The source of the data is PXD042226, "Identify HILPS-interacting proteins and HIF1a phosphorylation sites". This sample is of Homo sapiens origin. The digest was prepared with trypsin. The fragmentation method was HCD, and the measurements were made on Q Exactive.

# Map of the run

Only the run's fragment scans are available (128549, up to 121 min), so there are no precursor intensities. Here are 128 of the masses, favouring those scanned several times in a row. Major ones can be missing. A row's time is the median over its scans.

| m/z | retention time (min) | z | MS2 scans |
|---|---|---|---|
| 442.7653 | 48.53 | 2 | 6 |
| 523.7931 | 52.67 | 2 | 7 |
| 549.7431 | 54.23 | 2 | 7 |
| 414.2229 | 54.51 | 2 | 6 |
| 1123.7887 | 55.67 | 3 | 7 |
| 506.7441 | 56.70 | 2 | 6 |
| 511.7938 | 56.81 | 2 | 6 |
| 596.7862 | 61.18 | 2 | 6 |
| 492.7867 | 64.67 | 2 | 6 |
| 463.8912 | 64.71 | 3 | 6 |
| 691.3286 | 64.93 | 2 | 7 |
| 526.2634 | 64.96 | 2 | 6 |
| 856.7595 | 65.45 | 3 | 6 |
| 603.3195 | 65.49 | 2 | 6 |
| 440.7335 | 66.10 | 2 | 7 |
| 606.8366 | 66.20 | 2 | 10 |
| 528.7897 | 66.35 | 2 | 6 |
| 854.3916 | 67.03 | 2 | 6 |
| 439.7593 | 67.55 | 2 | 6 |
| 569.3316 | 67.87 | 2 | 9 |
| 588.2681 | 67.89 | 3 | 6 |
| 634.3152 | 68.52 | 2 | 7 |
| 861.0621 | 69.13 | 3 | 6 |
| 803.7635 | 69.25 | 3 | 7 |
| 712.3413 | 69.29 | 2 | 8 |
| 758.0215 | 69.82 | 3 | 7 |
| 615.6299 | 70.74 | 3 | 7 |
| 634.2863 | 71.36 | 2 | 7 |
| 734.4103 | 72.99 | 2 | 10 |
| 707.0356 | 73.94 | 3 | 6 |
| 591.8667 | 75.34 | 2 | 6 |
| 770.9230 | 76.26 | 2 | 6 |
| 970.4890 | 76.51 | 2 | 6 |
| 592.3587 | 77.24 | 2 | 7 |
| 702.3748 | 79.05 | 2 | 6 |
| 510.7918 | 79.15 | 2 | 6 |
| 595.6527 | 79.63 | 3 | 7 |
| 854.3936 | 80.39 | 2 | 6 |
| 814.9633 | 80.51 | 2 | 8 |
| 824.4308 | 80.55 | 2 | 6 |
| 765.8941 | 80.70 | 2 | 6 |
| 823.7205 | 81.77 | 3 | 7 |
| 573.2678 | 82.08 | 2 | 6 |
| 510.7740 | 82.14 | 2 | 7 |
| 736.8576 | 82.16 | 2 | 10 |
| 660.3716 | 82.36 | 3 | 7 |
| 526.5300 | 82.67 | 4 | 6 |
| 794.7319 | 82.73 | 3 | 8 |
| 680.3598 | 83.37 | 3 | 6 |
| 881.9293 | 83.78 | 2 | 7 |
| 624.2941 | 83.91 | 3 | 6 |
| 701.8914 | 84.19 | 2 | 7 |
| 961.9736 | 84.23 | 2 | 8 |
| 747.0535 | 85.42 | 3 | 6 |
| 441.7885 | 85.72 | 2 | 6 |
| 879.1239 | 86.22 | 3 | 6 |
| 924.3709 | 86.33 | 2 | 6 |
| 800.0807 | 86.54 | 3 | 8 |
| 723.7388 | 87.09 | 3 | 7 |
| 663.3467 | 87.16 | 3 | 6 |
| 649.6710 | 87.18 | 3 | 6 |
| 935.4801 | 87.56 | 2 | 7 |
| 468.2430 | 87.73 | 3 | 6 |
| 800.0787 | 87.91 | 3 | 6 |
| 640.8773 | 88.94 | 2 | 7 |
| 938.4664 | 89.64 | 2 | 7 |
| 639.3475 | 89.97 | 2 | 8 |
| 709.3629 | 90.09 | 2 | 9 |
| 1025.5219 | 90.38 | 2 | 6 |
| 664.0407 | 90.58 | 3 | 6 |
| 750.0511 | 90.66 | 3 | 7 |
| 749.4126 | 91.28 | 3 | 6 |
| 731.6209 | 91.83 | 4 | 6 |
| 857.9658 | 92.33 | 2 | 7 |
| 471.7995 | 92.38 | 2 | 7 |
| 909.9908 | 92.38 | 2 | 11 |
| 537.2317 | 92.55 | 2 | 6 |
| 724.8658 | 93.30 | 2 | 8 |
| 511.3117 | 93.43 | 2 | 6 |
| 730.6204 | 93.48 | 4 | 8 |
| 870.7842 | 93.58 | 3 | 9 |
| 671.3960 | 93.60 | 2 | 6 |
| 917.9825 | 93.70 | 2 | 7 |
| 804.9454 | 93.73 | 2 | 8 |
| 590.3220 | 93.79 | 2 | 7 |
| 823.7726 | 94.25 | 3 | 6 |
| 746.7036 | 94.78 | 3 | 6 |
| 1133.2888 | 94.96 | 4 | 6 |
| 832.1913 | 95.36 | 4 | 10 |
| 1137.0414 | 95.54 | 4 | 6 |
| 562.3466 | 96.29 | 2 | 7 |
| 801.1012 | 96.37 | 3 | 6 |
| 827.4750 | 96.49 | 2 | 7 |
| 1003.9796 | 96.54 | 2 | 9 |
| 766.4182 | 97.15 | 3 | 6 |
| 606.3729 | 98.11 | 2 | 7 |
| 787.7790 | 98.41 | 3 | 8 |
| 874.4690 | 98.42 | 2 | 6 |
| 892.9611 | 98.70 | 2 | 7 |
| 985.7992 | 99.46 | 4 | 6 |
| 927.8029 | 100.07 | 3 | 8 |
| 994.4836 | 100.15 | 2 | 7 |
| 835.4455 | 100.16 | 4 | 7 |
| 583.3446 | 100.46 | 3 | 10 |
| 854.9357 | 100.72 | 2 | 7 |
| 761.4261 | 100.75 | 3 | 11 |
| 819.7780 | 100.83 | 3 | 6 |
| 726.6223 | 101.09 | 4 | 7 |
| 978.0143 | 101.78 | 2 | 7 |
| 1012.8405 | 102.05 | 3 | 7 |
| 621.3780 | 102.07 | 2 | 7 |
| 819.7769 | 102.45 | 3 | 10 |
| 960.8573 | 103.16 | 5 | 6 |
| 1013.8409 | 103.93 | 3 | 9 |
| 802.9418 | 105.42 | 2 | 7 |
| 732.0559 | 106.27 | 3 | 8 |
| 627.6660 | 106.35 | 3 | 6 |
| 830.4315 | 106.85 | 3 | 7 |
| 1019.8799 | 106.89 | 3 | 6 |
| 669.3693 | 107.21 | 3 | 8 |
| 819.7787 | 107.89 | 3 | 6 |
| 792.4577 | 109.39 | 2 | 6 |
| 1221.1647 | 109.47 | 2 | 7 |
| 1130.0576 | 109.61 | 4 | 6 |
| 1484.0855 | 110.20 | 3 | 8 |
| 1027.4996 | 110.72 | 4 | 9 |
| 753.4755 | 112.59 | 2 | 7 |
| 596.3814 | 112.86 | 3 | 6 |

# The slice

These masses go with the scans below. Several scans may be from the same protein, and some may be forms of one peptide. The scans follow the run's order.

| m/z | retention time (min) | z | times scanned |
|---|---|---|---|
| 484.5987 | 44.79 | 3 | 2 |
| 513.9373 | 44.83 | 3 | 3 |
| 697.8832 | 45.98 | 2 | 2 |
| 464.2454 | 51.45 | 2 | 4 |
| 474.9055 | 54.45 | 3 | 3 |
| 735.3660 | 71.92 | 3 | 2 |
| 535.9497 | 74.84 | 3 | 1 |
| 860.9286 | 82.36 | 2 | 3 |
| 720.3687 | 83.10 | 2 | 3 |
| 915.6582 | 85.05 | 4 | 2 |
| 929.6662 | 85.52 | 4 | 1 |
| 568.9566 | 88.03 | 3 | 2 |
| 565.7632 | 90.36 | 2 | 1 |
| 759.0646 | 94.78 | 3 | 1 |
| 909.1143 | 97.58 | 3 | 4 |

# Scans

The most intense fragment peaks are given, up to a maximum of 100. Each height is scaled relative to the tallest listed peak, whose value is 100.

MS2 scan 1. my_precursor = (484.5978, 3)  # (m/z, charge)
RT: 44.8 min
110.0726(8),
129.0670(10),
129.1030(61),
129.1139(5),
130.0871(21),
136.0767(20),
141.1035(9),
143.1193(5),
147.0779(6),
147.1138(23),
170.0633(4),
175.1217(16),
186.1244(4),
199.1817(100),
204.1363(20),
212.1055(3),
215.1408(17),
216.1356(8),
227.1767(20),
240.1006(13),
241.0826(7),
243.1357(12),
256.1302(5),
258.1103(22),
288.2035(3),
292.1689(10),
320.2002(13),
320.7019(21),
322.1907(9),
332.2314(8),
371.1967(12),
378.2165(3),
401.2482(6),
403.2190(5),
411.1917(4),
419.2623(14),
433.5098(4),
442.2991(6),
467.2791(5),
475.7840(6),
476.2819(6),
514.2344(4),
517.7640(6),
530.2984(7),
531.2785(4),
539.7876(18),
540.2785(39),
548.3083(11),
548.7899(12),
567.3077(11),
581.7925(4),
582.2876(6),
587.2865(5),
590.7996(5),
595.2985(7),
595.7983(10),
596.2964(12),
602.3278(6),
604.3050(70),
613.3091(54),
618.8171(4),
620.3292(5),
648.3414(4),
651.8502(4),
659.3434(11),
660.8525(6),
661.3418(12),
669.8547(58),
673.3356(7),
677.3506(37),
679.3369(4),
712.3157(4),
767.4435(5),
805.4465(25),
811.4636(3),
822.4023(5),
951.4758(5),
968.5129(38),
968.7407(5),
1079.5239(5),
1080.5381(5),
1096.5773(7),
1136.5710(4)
Ion assignments:
mz,ion
147.11,y1 +K
332.23,y2 +K[+57.0215]
419.26,y3 +S
548.31,y4 +E
677.35,y5 +E
805.45,y6 +K
968.51,y7 +Y
1096.58,y8 +Q
548.79,y8^2
613.31,y9^2 +E
669.85,y10^2 +L
227.18,b2 +LL
129.10,y1-H2O
130.09,y1-NH3
401.25,y3-H2O
530.30,y4-H2O
531.28,y4-NH3
659.34,y5-H2O
951.48,y7-NH3
539.79,y8-H2O^2
540.28,y8-NH3^2
604.31,y9-H2O^2
660.85,y10-H2O^2
661.34,y10-NH3^2
199.18,a2
215.14,internal LE-CO
240.10,internal EQ-H2O
243.14,internal LE
258.11,internal EQ
292.17,internal YK
371.20,internal LEQ
136.08,imm Y
Hits:
1. LLEQYKEESK[+57.0215]K, 0.75
From: Heterogeneous nuclear ribonucleoprotein U (HNRNPU, Q00839), if the peptide is right

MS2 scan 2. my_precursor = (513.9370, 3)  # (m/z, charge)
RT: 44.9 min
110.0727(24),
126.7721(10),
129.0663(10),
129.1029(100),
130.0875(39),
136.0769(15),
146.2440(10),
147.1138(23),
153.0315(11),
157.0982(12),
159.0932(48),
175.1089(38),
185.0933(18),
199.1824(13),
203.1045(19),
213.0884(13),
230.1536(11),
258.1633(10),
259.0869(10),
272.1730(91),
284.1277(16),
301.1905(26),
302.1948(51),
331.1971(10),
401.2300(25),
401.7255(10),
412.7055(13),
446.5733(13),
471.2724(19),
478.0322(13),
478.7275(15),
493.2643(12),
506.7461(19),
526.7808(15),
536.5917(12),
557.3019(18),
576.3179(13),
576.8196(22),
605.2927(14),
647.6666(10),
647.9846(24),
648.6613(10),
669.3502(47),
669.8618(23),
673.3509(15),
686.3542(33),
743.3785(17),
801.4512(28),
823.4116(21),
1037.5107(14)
Ion assignments:
mz,ion
147.11,y1 +K
301.19,y3 +PG
686.35,y7
823.41,y8 +H
526.78,y10^2 +TK
576.32,y11^2 +V
669.35,y12^2 +W
446.57,y12^3
203.10,b2 +TT
129.10,y1-H2O
130.09,y1-NH3
185.09,b2-H2O
175.11,a2
110.07,imm H
159.09,imm W
Hits:
1. TTWVTKHAAENPGK, 0.99
From: Heterogeneous nuclear ribonucleoprotein U (HNRNPU, Q00839)

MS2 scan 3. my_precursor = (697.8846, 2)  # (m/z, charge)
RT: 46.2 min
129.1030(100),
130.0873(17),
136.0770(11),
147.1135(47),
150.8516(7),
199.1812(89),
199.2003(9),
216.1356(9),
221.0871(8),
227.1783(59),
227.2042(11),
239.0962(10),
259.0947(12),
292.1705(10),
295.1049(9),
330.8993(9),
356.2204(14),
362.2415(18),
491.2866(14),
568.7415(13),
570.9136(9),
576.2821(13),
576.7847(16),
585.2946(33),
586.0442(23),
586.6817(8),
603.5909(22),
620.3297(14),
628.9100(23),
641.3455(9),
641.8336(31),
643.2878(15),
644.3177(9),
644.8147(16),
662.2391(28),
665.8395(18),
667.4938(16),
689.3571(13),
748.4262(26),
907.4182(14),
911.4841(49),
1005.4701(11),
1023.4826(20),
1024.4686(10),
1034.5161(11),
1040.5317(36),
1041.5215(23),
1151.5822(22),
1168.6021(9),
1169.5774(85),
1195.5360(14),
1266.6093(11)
Ion assignments:
mz,ion
147.11,y1 +K
362.24,y3 +SK
491.29,y4 +E
620.33,y5 +E
748.43,y6 +K
911.48,y7 +Y
1168.60,y9 +EQ
641.35,y10^2 +L
227.18,b2 +LL
356.22,b3 +E
129.10,y1-H2O
130.09,y1-NH3
1151.58,y9-NH3
576.28,y9-NH3^2
199.18,a2
136.08,imm Y
576.78,y9-NH3^2+i
Hits:
1. LLEQYKEESKK, 0.99
From: Heterogeneous nuclear ribonucleoprotein U (HNRNPU, Q00839)

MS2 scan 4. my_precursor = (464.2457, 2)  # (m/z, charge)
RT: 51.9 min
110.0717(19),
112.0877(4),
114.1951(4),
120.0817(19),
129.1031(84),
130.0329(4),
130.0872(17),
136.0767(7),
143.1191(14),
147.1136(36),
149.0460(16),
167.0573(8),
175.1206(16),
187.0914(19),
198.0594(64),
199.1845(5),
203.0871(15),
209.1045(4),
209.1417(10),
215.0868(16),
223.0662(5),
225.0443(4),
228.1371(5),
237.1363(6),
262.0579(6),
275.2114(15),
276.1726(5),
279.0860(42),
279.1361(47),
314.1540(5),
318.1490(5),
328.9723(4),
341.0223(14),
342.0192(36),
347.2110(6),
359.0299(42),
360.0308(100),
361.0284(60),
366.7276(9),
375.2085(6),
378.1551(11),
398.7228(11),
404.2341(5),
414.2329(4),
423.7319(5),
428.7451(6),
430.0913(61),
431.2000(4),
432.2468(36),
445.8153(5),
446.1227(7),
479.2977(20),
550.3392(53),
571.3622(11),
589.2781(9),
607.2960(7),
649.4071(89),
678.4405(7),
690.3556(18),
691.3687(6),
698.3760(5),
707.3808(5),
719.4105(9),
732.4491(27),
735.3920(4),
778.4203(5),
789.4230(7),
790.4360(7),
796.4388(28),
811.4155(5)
Ion assignments:
mz,ion
147.11,y1 +K
275.21,y2 +K
479.30,y4 +GF
550.34,y5 +A
649.41,y6 +V
796.44,y7 +M[+15.9949]
398.72,y7^2
279.09,b2 +MM[+15.9949]
378.16,b3 +V
129.10,y1-H2O
130.09,y1-NH3
732.45,y7-CH4SO
366.73,y7-CH4SO^2
215.09,b2-CH4SO
314.15,b3-CH4SO
432.25,parent-CH4SO^2
228.14,internal VAG
318.15,internal M[+15.9949]VA
404.23,internal AGFK
120.08,imm F
Hits:
1. MM[+15.9949]VAGFKK, 0.98
From: Heterogeneous nuclear ribonucleoprotein U (HNRNPU, Q00839)

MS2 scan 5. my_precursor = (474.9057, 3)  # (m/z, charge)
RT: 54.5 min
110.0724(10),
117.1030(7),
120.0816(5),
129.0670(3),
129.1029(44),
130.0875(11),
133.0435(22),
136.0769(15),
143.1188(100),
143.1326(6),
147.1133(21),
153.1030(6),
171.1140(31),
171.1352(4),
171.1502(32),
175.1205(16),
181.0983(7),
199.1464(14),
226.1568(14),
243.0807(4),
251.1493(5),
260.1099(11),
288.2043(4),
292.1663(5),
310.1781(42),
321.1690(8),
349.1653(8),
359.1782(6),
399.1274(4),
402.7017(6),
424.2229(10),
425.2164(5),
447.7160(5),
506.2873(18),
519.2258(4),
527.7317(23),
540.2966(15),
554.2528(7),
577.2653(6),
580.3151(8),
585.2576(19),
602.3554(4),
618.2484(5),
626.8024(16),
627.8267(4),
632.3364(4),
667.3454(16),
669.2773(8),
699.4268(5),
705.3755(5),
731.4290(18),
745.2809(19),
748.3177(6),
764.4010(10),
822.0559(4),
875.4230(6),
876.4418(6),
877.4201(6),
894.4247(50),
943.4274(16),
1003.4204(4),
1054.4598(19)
Ion assignments:
mz,ion
147.11,y1 +K
310.18,y2 +Y
554.25,y4 +ED
669.28,y5 +D
894.42,y7 +PK
447.72,y7^2
1054.46,y8 +C[+57.0215]
527.73,y8^2
577.27,y9^2 +V
626.80,y10^2 +V
171.11,b2 +AV
129.10,y1-H2O
130.09,y1-NH3
292.17,y2-H2O
153.10,b2-H2O
143.12,a2
171.15,internal VV-CO
199.15,internal VV
226.16,internal PK
260.11,internal VC[+57.0215]
359.18,internal VVC[+57.0215]
585.26,internal PKDED
748.32,internal PKDEDY
133.04,imm C(cam)
136.08,imm Y
Hits:
1. AVVVC[+57.0215]PKDEDYK, 0.99
From: Heterogeneous nuclear ribonucleoprotein U (HNRNPU, Q00839)

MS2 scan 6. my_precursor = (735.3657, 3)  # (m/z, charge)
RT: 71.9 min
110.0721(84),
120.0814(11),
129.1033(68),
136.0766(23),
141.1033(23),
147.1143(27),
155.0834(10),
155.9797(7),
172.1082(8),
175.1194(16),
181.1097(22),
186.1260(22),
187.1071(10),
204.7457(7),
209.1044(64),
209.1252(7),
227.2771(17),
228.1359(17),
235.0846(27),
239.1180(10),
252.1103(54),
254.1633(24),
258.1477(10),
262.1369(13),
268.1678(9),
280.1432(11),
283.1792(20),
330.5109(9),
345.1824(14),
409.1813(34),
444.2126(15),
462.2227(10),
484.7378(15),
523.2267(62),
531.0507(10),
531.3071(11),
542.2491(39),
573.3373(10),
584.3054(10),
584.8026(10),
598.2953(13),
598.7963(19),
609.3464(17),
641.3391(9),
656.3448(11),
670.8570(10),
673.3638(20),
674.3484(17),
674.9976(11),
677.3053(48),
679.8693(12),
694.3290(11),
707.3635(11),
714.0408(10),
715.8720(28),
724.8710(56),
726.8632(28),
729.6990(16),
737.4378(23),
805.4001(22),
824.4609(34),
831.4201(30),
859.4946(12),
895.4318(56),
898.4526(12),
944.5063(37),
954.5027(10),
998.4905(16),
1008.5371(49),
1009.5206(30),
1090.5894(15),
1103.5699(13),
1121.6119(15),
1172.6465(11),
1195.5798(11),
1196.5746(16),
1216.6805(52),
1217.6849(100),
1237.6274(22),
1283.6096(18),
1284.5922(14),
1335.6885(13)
Ion assignments:
mz,ion
147.11,y1 +K
262.14,y2 +D
895.43,y8
1121.61,y10 +IL
998.49,y18^2
209.10,b2 +HA
280.14,b3 +A
409.18,b4 +E
523.23,b5 +N
677.31,b7 +PG
805.40,b8 +K
484.74,b9^2 +Y
542.25,b10^2 +N[+0.9840]
1196.57,b11 +I
598.80,b11^2
898.45,b17^2
129.10,y1-H2O
831.42,y8-CH4SO
944.51,y9-CH4SO
1103.57,y10-H2O
1335.69,y12-CH4SO
181.11,a2
729.70,parent-NH3^3
283.18,internal PGK
110.07,imm H
136.08,imm Y
Hits:
1. HAAENPGKYN[+0.9840]ILGTNTIM[+15.9949]DK, 0.98
From: Heterogeneous nuclear ribonucleoprotein U (HNRNPU, Q00839)

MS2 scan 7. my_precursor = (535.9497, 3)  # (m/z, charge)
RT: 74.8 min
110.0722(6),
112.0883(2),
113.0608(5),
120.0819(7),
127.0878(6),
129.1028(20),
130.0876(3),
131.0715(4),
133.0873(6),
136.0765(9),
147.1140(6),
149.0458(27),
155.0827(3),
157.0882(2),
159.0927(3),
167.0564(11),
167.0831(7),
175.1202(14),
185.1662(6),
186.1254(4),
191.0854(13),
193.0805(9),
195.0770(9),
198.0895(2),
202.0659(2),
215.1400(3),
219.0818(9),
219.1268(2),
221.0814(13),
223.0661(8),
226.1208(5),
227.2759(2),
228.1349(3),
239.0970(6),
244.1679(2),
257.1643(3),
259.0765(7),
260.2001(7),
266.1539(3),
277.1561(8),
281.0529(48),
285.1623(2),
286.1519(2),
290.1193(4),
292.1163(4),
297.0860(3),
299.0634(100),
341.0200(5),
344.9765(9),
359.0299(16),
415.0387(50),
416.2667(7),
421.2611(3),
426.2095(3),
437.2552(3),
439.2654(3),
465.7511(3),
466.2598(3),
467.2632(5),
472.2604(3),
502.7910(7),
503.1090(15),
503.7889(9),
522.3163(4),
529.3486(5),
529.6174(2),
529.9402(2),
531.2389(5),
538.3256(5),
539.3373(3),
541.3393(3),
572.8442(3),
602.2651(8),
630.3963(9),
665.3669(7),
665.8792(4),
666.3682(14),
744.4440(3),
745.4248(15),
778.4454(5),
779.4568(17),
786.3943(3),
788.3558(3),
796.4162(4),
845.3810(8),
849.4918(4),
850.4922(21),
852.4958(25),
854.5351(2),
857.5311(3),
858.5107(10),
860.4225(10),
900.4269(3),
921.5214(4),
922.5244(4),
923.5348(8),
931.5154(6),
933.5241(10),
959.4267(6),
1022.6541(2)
Ion assignments:
mz,ion
175.12,y1 +R
416.27,y3 +LQ
529.35,y4 +L
630.40,y5 +T
745.42,y6 +N[+0.9840]
858.51,y7 +L
522.32,y9^2 +GK
572.84,y10^2 +T
665.88,y12^2 +AD
286.15,y2-NH3
259.08,b2-NH3
959.43,b9-NH3
529.94,parent-H2O^3
112.09,imm R-NH3
Hits:
1. QM[+15.9949]ADTGKLN[+0.9840]TLLQR, 0.90
From: Heterogeneous nuclear ribonucleoprotein U (HNRNPU, Q00839)

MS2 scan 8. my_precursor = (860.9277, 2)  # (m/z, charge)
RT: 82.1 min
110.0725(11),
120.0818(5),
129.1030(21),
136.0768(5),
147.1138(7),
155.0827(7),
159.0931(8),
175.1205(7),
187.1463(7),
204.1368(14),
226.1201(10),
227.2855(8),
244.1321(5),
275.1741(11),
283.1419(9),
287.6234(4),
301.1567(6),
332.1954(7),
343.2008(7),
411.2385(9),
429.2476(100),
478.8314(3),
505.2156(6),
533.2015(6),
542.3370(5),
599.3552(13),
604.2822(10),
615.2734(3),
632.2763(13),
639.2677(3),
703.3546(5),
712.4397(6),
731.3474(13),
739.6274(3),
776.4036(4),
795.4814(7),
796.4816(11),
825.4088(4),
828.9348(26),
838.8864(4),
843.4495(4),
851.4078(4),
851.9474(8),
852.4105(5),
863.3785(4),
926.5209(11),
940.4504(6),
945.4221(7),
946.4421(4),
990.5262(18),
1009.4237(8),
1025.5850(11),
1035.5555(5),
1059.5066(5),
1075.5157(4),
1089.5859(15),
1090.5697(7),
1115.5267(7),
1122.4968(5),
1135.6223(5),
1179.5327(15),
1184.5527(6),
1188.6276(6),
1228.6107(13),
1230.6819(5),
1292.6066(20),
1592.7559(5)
Ion assignments:
mz,ion
147.11,y1 +K
204.14,y2 +G
275.17,y3 +A
332.20,y4 +G
429.25,y5 +P
542.34,y6 +L
599.36,y7 +G
712.44,y8 +I
990.53,y10 +MM[+15.9949]
1089.59,y11 +V
1592.76,y15
244.13,b2 +KD
533.20,b4 +C[+57.0215]E
632.28,b5 +V
731.35,b6 +V
1009.42,b8 +MM[+15.9949]
505.22,b8^2
1122.50,b9 +I
1179.53,b10 +G
1292.61,b11 +L
129.10,y1-H2O
795.48,y9-CH4SO
926.52,y10-CH4SO
1025.59,y11-CH4SO
226.12,b2-H2O
945.42,b8-CH4SO
1115.53,b10-CH4SO
1228.61,b11-CH4SO
604.28,a5
703.35,a6
828.93,parent-CH4SO^2
852.41,parent-NH3^2
155.08,internal PG
283.14,internal PGAG
Hits:
1. KDC[+57.0215]EVVMM[+15.9949]IGLPGAGK, 0.60
2. KDC[+57.0215]EVVM[+15.9949]MIGLPGAGK, 0.35
The peaks do not settle the modification site.
From: Heterogeneous nuclear ribonucleoprotein U (HNRNPU, Q00839)

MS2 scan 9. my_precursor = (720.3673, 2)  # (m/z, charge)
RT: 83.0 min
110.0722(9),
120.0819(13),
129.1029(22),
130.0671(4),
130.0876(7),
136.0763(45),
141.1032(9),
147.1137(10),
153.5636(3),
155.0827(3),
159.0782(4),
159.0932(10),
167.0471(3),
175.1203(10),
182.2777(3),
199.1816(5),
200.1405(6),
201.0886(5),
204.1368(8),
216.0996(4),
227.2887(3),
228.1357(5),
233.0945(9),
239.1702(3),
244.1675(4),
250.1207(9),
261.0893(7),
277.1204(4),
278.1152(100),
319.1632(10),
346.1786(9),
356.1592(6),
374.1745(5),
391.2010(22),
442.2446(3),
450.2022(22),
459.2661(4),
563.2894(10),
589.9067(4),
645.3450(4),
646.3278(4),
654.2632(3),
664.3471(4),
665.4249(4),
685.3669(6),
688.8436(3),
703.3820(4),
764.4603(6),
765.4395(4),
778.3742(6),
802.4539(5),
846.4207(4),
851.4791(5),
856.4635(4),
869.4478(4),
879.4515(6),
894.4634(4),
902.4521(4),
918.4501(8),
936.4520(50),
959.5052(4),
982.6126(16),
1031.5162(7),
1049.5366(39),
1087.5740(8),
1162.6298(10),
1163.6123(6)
Ion assignments:
mz,ion
147.11,y1 +K
319.16,y2 +D[+57.0215]
450.20,y3 +M
563.29,y4 +I
778.37,y6 +NT
936.45,y8 +GT
1049.54,y9 +L
1162.63,y10 +I
278.12,b2 +YN
391.20,b3 +I
129.10,y1-H2O
130.09,y1-NH3
646.33,y5-H2O
1031.52,y9-H2O
261.09,b2-NH3
374.17,b3-NH3
250.12,a2
159.08,internal GT
200.14,internal NI-CO
216.10,internal TN
228.14,internal NI
136.08,imm Y
Hits:
1. YNILGTNTIMD[+57.0215]K, 0.75
From: Heterogeneous nuclear ribonucleoprotein U (HNRNPU, Q00839), if the peptide is right

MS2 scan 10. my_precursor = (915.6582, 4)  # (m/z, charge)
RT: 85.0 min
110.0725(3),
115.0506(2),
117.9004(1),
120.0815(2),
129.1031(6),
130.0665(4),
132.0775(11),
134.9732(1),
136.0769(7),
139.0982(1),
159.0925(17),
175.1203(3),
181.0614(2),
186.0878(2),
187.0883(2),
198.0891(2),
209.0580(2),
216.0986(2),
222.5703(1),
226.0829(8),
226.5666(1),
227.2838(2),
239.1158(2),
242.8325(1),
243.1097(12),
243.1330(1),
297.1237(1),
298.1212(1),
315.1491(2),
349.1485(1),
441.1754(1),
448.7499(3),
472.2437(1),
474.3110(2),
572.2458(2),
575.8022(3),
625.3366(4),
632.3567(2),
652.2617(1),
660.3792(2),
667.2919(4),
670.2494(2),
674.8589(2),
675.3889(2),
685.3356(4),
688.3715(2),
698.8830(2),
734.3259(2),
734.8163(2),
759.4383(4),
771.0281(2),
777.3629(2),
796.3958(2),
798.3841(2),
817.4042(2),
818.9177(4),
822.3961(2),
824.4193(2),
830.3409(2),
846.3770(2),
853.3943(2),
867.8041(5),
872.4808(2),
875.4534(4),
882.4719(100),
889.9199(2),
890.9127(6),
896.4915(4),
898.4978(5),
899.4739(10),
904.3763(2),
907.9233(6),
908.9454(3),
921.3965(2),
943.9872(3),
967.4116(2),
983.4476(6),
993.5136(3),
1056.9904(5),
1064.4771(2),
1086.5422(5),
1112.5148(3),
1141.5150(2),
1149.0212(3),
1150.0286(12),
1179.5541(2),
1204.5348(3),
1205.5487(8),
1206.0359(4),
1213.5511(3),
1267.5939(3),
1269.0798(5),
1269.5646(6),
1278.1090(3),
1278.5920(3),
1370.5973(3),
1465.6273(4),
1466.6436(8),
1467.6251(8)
Ion assignments:
mz,ion
667.29,y5
830.34,y6 +Y
967.41,y7 +H
1466.64,y11
983.45,y15^2
1056.99,y16^2 +F
1213.55,y19^2 +QGQ
1370.60,y21^2 +WQ
243.11,b2 +NQ
853.39,y13-NH3^2
1112.51,y17-NH3^2
1204.53,y19-H2O^2
1269.08,y20-NH3^2
226.08,b2-NH3
441.18,b4-NH3
110.07,imm H
120.08,imm F
136.08,imm Y
159.09,imm W
Hits:
1. NQSQGYNQWQQGQFWGQKPWSQ[+0.9840]HYHQGYY, 0.30
2. NQSQGYNQWQQGQFWGQ[+0.9840]KPWSQHYHQGYY, 0.25
3. NQSQGYNQWQQ[+0.9840]GQFWGQKPWSQHYHQGYY, 0.15
The peaks do not settle the modification site.
From: Heterogeneous nuclear ribonucleoprotein U (HNRNPU, Q00839), if the peptide is right

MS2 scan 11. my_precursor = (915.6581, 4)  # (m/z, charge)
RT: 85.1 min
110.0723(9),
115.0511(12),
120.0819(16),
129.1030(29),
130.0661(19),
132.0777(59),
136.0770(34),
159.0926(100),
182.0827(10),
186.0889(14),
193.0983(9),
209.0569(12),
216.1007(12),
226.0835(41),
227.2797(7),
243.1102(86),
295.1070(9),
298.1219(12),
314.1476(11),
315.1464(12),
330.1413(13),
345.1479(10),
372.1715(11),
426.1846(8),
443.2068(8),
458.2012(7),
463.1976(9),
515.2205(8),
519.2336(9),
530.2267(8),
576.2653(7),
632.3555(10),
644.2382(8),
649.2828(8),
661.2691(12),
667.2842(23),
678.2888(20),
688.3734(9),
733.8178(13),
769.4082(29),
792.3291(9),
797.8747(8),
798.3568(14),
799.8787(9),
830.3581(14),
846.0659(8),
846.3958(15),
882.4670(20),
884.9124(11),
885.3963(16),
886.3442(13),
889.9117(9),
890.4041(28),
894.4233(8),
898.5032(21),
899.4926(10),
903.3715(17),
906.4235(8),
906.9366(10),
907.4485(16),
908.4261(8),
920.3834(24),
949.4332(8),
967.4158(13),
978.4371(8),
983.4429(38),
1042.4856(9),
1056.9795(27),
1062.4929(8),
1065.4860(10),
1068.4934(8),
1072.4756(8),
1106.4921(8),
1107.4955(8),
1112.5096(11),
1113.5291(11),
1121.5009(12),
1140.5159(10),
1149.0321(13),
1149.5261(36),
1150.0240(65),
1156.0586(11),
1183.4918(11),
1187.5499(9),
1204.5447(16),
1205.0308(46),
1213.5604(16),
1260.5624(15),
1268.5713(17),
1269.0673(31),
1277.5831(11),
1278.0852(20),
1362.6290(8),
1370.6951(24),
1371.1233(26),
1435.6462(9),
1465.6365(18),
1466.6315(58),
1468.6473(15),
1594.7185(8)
Ion assignments:
mz,ion
182.08,y1 +Y
345.15,y2 +Y
530.23,y4 +QG
667.28,y5 +H
830.36,y6 +Y
967.42,y7 +H
1183.49,y9 +SQ[+0.9840]
1466.63,y11 +PW
733.82,y11^2
1594.72,y12 +K
797.87,y12^2
890.40,y14^2 +GQ
983.44,y15^2 +W
1056.98,y16^2 +F
1149.53,y18^2 +GQ
1213.56,y19^2 +Q
1277.58,y20^2 +Q
243.11,b2 +NQ
330.14,b3 +S
458.20,b4 +Q
515.22,b5 +G
678.29,b6 +Y
792.33,b7 +N
920.38,b8 +Q
1106.49,b9 +W
1112.51,y17-NH3^2
1140.52,y18-H2O^2
1204.54,y19-H2O^2
1205.03,y19-NH3^2
1268.57,y20-H2O^2
1269.07,y20-NH3^2
226.08,b2-NH3
661.27,b6-NH3
903.37,b8-NH3
186.09,internal QG
216.10,internal QS
314.15,internal QQG
315.15,internal QW
372.17,internal WGQ
443.21,internal QWQ
463.20,internal QGYN
110.07,imm H
120.08,imm F
136.08,imm Y
159.09,imm W
1107.50,b9+i
1150.02,y18^2+i
1278.09,y20^2+i
Hits:
1. NQSQGYNQWQQGQFWGQKPWSQ[+0.9840]HYHQGYY, 0.95
From: Heterogeneous nuclear ribonucleoprotein U (HNRNPU, Q00839)

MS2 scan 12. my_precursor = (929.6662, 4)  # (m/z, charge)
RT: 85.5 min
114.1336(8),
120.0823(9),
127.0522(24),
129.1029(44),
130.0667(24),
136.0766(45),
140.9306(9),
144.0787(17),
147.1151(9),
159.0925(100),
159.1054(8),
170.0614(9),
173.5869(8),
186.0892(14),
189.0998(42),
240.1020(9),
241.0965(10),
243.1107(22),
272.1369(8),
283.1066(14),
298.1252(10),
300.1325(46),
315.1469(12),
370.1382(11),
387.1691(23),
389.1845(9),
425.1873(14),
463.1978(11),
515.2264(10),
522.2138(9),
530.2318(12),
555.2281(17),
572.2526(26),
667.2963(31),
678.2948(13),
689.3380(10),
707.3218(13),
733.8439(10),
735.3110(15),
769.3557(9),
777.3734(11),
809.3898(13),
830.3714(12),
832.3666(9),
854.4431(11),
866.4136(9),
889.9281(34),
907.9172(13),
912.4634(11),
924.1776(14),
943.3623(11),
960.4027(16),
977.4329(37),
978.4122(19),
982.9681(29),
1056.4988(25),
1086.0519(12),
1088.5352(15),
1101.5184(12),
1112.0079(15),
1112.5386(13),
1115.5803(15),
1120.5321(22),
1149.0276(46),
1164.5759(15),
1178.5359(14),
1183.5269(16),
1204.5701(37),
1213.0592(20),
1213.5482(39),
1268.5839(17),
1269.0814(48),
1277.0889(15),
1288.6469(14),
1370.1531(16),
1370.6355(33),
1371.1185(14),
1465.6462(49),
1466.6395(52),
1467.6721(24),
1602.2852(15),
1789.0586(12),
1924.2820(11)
Ion assignments:
mz,ion
530.23,y4
667.30,y5 +H
830.37,y6 +Y
1465.65,y11
889.93,y14^2 +GQK
982.97,y15^2 +W
1056.50,y16^2 +F
1120.53,y17^2 +Q
1149.03,y18^2 +G
1213.06,y19^2 +Q
1277.09,y20^2 +Q
1370.15,y21^2 +W
300.13,b2 +[+57.0215]-NQ
387.17,b3 +S
515.23,b4 +Q
572.25,b5 +G
735.31,b6 +Y
977.43,b8 +NQ
1112.01,y17-NH3^2
1204.57,y19-NH3^2
1268.58,y20-NH3^2
283.11,b2-NH3
370.14,b3-NH3
555.23,b5-NH3
960.40,b8-NH3
144.08,a1
272.14,a2
707.32,a6
463.20,internal QGYN
120.08,imm F
136.08,imm Y
159.09,imm W
1269.08,y20-NH3^2+i
1466.64,y11+i
Hits:
1. [+57.0215]-NQSQGYNQWQQGQFWGQKPWSQHYHQGYY, 0.25
From: Heterogeneous nuclear ribonucleoprotein U (HNRNPU, Q00839), if the peptide is right

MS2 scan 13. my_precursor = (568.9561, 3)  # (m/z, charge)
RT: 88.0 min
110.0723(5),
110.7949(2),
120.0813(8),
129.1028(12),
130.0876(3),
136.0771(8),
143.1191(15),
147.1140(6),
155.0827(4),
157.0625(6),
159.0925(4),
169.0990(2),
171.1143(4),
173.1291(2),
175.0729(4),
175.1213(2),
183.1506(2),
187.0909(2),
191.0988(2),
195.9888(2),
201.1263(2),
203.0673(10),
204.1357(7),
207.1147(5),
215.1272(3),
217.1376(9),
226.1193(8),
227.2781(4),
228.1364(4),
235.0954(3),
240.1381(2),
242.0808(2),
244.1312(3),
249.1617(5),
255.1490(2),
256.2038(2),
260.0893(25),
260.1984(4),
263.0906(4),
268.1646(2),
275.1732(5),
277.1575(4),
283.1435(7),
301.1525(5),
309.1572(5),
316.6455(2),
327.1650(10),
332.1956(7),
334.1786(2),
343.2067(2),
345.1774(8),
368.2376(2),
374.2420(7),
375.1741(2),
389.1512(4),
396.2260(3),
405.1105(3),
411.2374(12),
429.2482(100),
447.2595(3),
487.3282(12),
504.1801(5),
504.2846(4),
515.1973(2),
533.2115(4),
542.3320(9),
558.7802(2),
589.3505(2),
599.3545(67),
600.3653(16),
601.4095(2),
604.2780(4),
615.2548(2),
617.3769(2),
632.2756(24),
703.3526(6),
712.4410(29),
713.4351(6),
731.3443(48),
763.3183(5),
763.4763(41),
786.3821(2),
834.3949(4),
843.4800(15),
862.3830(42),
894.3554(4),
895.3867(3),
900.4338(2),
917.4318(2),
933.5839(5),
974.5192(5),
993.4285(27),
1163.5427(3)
Ion assignments:
mz,ion
147.11,y1 +K
204.14,y2 +G
275.17,y3 +A
332.20,y4 +G
429.25,y5 +P
215.13,y5^2
542.33,y6 +L
599.35,y7 +G
712.44,y8 +I
843.48,y9 +M
974.52,y10 +M
244.13,b2 +KD
533.21,b4 +C[+57.0215]E
632.28,b5 +V
731.34,b6 +V
862.38,b7 +M
993.43,b8 +M
1163.54,b10 +IG
129.10,y1-H2O
130.09,y1-NH3
226.12,b2-H2O
515.20,b4-H2O
615.25,b5-NH3
604.28,a5
703.35,a6
834.39,a7
143.12,internal IG-CO
155.08,internal PG
171.11,internal IG
235.10,internal MM-CO
263.09,internal MM
283.14,internal PGAG
389.15,internal C[+57.0215]EV
405.11,internal DC[+57.0215]E
504.18,internal DC[+57.0215]EV
Hits:
1. KDC[+57.0215]EVVMMIGLPGAGK, 0.99
From: Heterogeneous nuclear ribonucleoprotein U (HNRNPU, Q00839)
Looks chimeric with: SDGIYIINLK (2+), giving b2 203.07, b3 260.09, y2 260.20, y3 374.24, y4 487.33, y6 763.48, y8 933.58

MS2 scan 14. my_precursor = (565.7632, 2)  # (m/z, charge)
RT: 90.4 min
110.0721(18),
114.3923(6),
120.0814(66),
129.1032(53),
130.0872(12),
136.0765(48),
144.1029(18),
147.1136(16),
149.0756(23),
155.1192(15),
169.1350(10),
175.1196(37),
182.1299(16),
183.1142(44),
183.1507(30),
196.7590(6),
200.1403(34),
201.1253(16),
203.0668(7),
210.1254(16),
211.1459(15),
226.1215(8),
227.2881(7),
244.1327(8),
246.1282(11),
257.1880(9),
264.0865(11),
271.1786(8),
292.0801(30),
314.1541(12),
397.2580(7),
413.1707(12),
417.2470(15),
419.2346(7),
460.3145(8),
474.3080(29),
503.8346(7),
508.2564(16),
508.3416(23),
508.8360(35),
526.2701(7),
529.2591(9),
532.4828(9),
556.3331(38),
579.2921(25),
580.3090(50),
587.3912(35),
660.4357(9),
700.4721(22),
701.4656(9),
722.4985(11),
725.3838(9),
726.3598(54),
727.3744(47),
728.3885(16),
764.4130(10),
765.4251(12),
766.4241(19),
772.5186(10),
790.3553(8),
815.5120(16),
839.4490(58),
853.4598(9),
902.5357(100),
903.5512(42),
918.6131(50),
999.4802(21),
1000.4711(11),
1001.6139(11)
Ion assignments:
mz,ion
175.12,y1 +R
508.26,y4 +GFQ[+0.9840]
579.29,y5 +A
726.36,y6 +F
839.45,y7 +L
999.48,y8 +C[+57.0215]
292.08,b2 +MC[+57.0215]
264.09,a2
120.08,imm F
Hits:
1. MC[+57.0215]LFAGFQ[+0.9840]R, 0.95
From: Heterogeneous nuclear ribonucleoprotein U (HNRNPU, Q00839)

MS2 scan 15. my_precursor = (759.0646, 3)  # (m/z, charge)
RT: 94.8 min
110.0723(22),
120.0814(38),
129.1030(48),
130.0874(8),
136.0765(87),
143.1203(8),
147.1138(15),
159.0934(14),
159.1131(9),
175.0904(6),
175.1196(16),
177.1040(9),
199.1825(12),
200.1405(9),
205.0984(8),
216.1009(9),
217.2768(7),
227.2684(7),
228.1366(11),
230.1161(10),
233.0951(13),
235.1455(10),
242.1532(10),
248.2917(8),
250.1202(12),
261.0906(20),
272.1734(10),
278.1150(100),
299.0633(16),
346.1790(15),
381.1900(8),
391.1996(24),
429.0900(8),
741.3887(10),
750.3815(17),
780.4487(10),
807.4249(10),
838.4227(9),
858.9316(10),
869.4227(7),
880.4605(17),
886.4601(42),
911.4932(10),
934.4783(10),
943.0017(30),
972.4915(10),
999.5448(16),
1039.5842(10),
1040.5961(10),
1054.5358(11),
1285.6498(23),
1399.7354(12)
Ion assignments:
mz,ion
147.11,y1 +K
780.45,y7
911.49,y8 +M
1039.58,y9 +K
1285.65,y11 +MD
750.38,y13^2 +TI
807.42,y14^2 +N
886.46,y16^2 +GT
943.00,y17^2 +L
999.54,y18^2 +I
278.12,b2 +YN
391.20,b3 +I
129.10,y1-H2O
130.09,y1-NH3
741.39,y13-H2O^2
934.48,y17-NH3^2
261.09,b2-NH3
250.12,a2
177.10,internal GF-CO
200.14,internal NI-CO
205.10,internal GF
216.10,internal TN
228.14,internal NI
346.18,internal TIM
120.08,imm F
136.08,imm Y
1040.60,y9+i
Hits:
1. YNILGTNTIMDKMMVAGFKK, 0.99
From: Heterogeneous nuclear ribonucleoprotein U (HNRNPU, Q00839)

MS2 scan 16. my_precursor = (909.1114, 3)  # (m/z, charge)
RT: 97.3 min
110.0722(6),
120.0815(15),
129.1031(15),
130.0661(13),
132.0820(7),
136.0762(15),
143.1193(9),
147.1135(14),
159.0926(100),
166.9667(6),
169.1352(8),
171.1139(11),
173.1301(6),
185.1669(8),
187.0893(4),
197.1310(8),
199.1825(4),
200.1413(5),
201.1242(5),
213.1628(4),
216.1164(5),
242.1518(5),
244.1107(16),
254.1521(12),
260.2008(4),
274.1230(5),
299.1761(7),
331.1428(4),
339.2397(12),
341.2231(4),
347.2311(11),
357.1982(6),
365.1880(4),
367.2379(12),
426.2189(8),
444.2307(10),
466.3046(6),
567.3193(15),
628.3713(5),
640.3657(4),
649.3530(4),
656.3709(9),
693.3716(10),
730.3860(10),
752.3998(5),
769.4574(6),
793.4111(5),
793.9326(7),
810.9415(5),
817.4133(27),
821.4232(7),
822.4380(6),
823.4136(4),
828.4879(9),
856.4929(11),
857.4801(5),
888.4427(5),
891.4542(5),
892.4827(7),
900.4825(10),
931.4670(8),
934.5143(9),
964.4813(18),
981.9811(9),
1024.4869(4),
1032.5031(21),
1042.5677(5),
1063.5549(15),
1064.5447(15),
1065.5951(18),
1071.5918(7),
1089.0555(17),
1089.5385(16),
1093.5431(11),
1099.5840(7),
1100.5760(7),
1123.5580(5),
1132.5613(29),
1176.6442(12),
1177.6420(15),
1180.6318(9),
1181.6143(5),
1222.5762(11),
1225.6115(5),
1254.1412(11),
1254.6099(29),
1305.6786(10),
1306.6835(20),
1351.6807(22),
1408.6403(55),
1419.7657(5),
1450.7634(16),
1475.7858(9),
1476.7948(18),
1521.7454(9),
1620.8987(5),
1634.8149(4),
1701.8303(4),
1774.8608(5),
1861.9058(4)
Ion assignments: none made
Hits: no confident match

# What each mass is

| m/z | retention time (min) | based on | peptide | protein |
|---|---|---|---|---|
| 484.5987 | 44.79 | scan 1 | LLEQYKEESK[+57.0215]K (uncertain) | HNRNPU, if the peptide is right |
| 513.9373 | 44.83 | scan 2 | TTWVTKHAAENPGK | HNRNPU |
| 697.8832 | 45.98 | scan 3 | LLEQYKEESKK | HNRNPU |
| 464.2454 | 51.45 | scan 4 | MM[+15.9949]VAGFKK | HNRNPU |
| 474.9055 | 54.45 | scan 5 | AVVVC[+57.0215]PKDEDYK | HNRNPU |
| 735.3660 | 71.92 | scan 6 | HAAENPGKYN[+0.9840]ILGTNTIM[+15.9949]DK | HNRNPU |
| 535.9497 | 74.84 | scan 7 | QM[+15.9949]ADTGKLN[+0.9840]TLLQR | HNRNPU |
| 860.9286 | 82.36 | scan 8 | KDC[+57.0215]EVVMM[+15.9949]IGLPGAGK (site uncertain) | HNRNPU |
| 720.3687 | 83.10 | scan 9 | YNILGTNTIMD[+57.0215]K (uncertain) | HNRNPU, if the peptide is right |
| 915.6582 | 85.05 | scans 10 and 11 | NQSQGYNQWQQGQFWGQKPWSQ[+0.9840]HYHQGYY | HNRNPU |
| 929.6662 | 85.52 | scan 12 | [+57.0215]-NQSQGYNQWQQGQFWGQKPWSQHYHQGYY (only a guess) | HNRNPU, if the peptide is right |
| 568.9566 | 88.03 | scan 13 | KDC[+57.0215]EVVMMIGLPGAGK | HNRNPU |
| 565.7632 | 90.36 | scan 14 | MC[+57.0215]LFAGFQ[+0.9840]R | HNRNPU |
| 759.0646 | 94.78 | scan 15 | YNILGTNTIMDKMMVAGFKK | HNRNPU |
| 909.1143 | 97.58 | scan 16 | unknown | - |

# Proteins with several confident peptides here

- Scans 2, 3, 4, 5, 6, 7, 8, 11, 13, 14 and 15: 10 peptides of Heterogeneous nuclear ribonucleoprotein U (HNRNPU, Q00839). These scans cover residues 495-558, 593-601, 603-614, 665-675 and 797-825 of its 825 residues. Scans 1, 9, 10 and 12 may belong here too.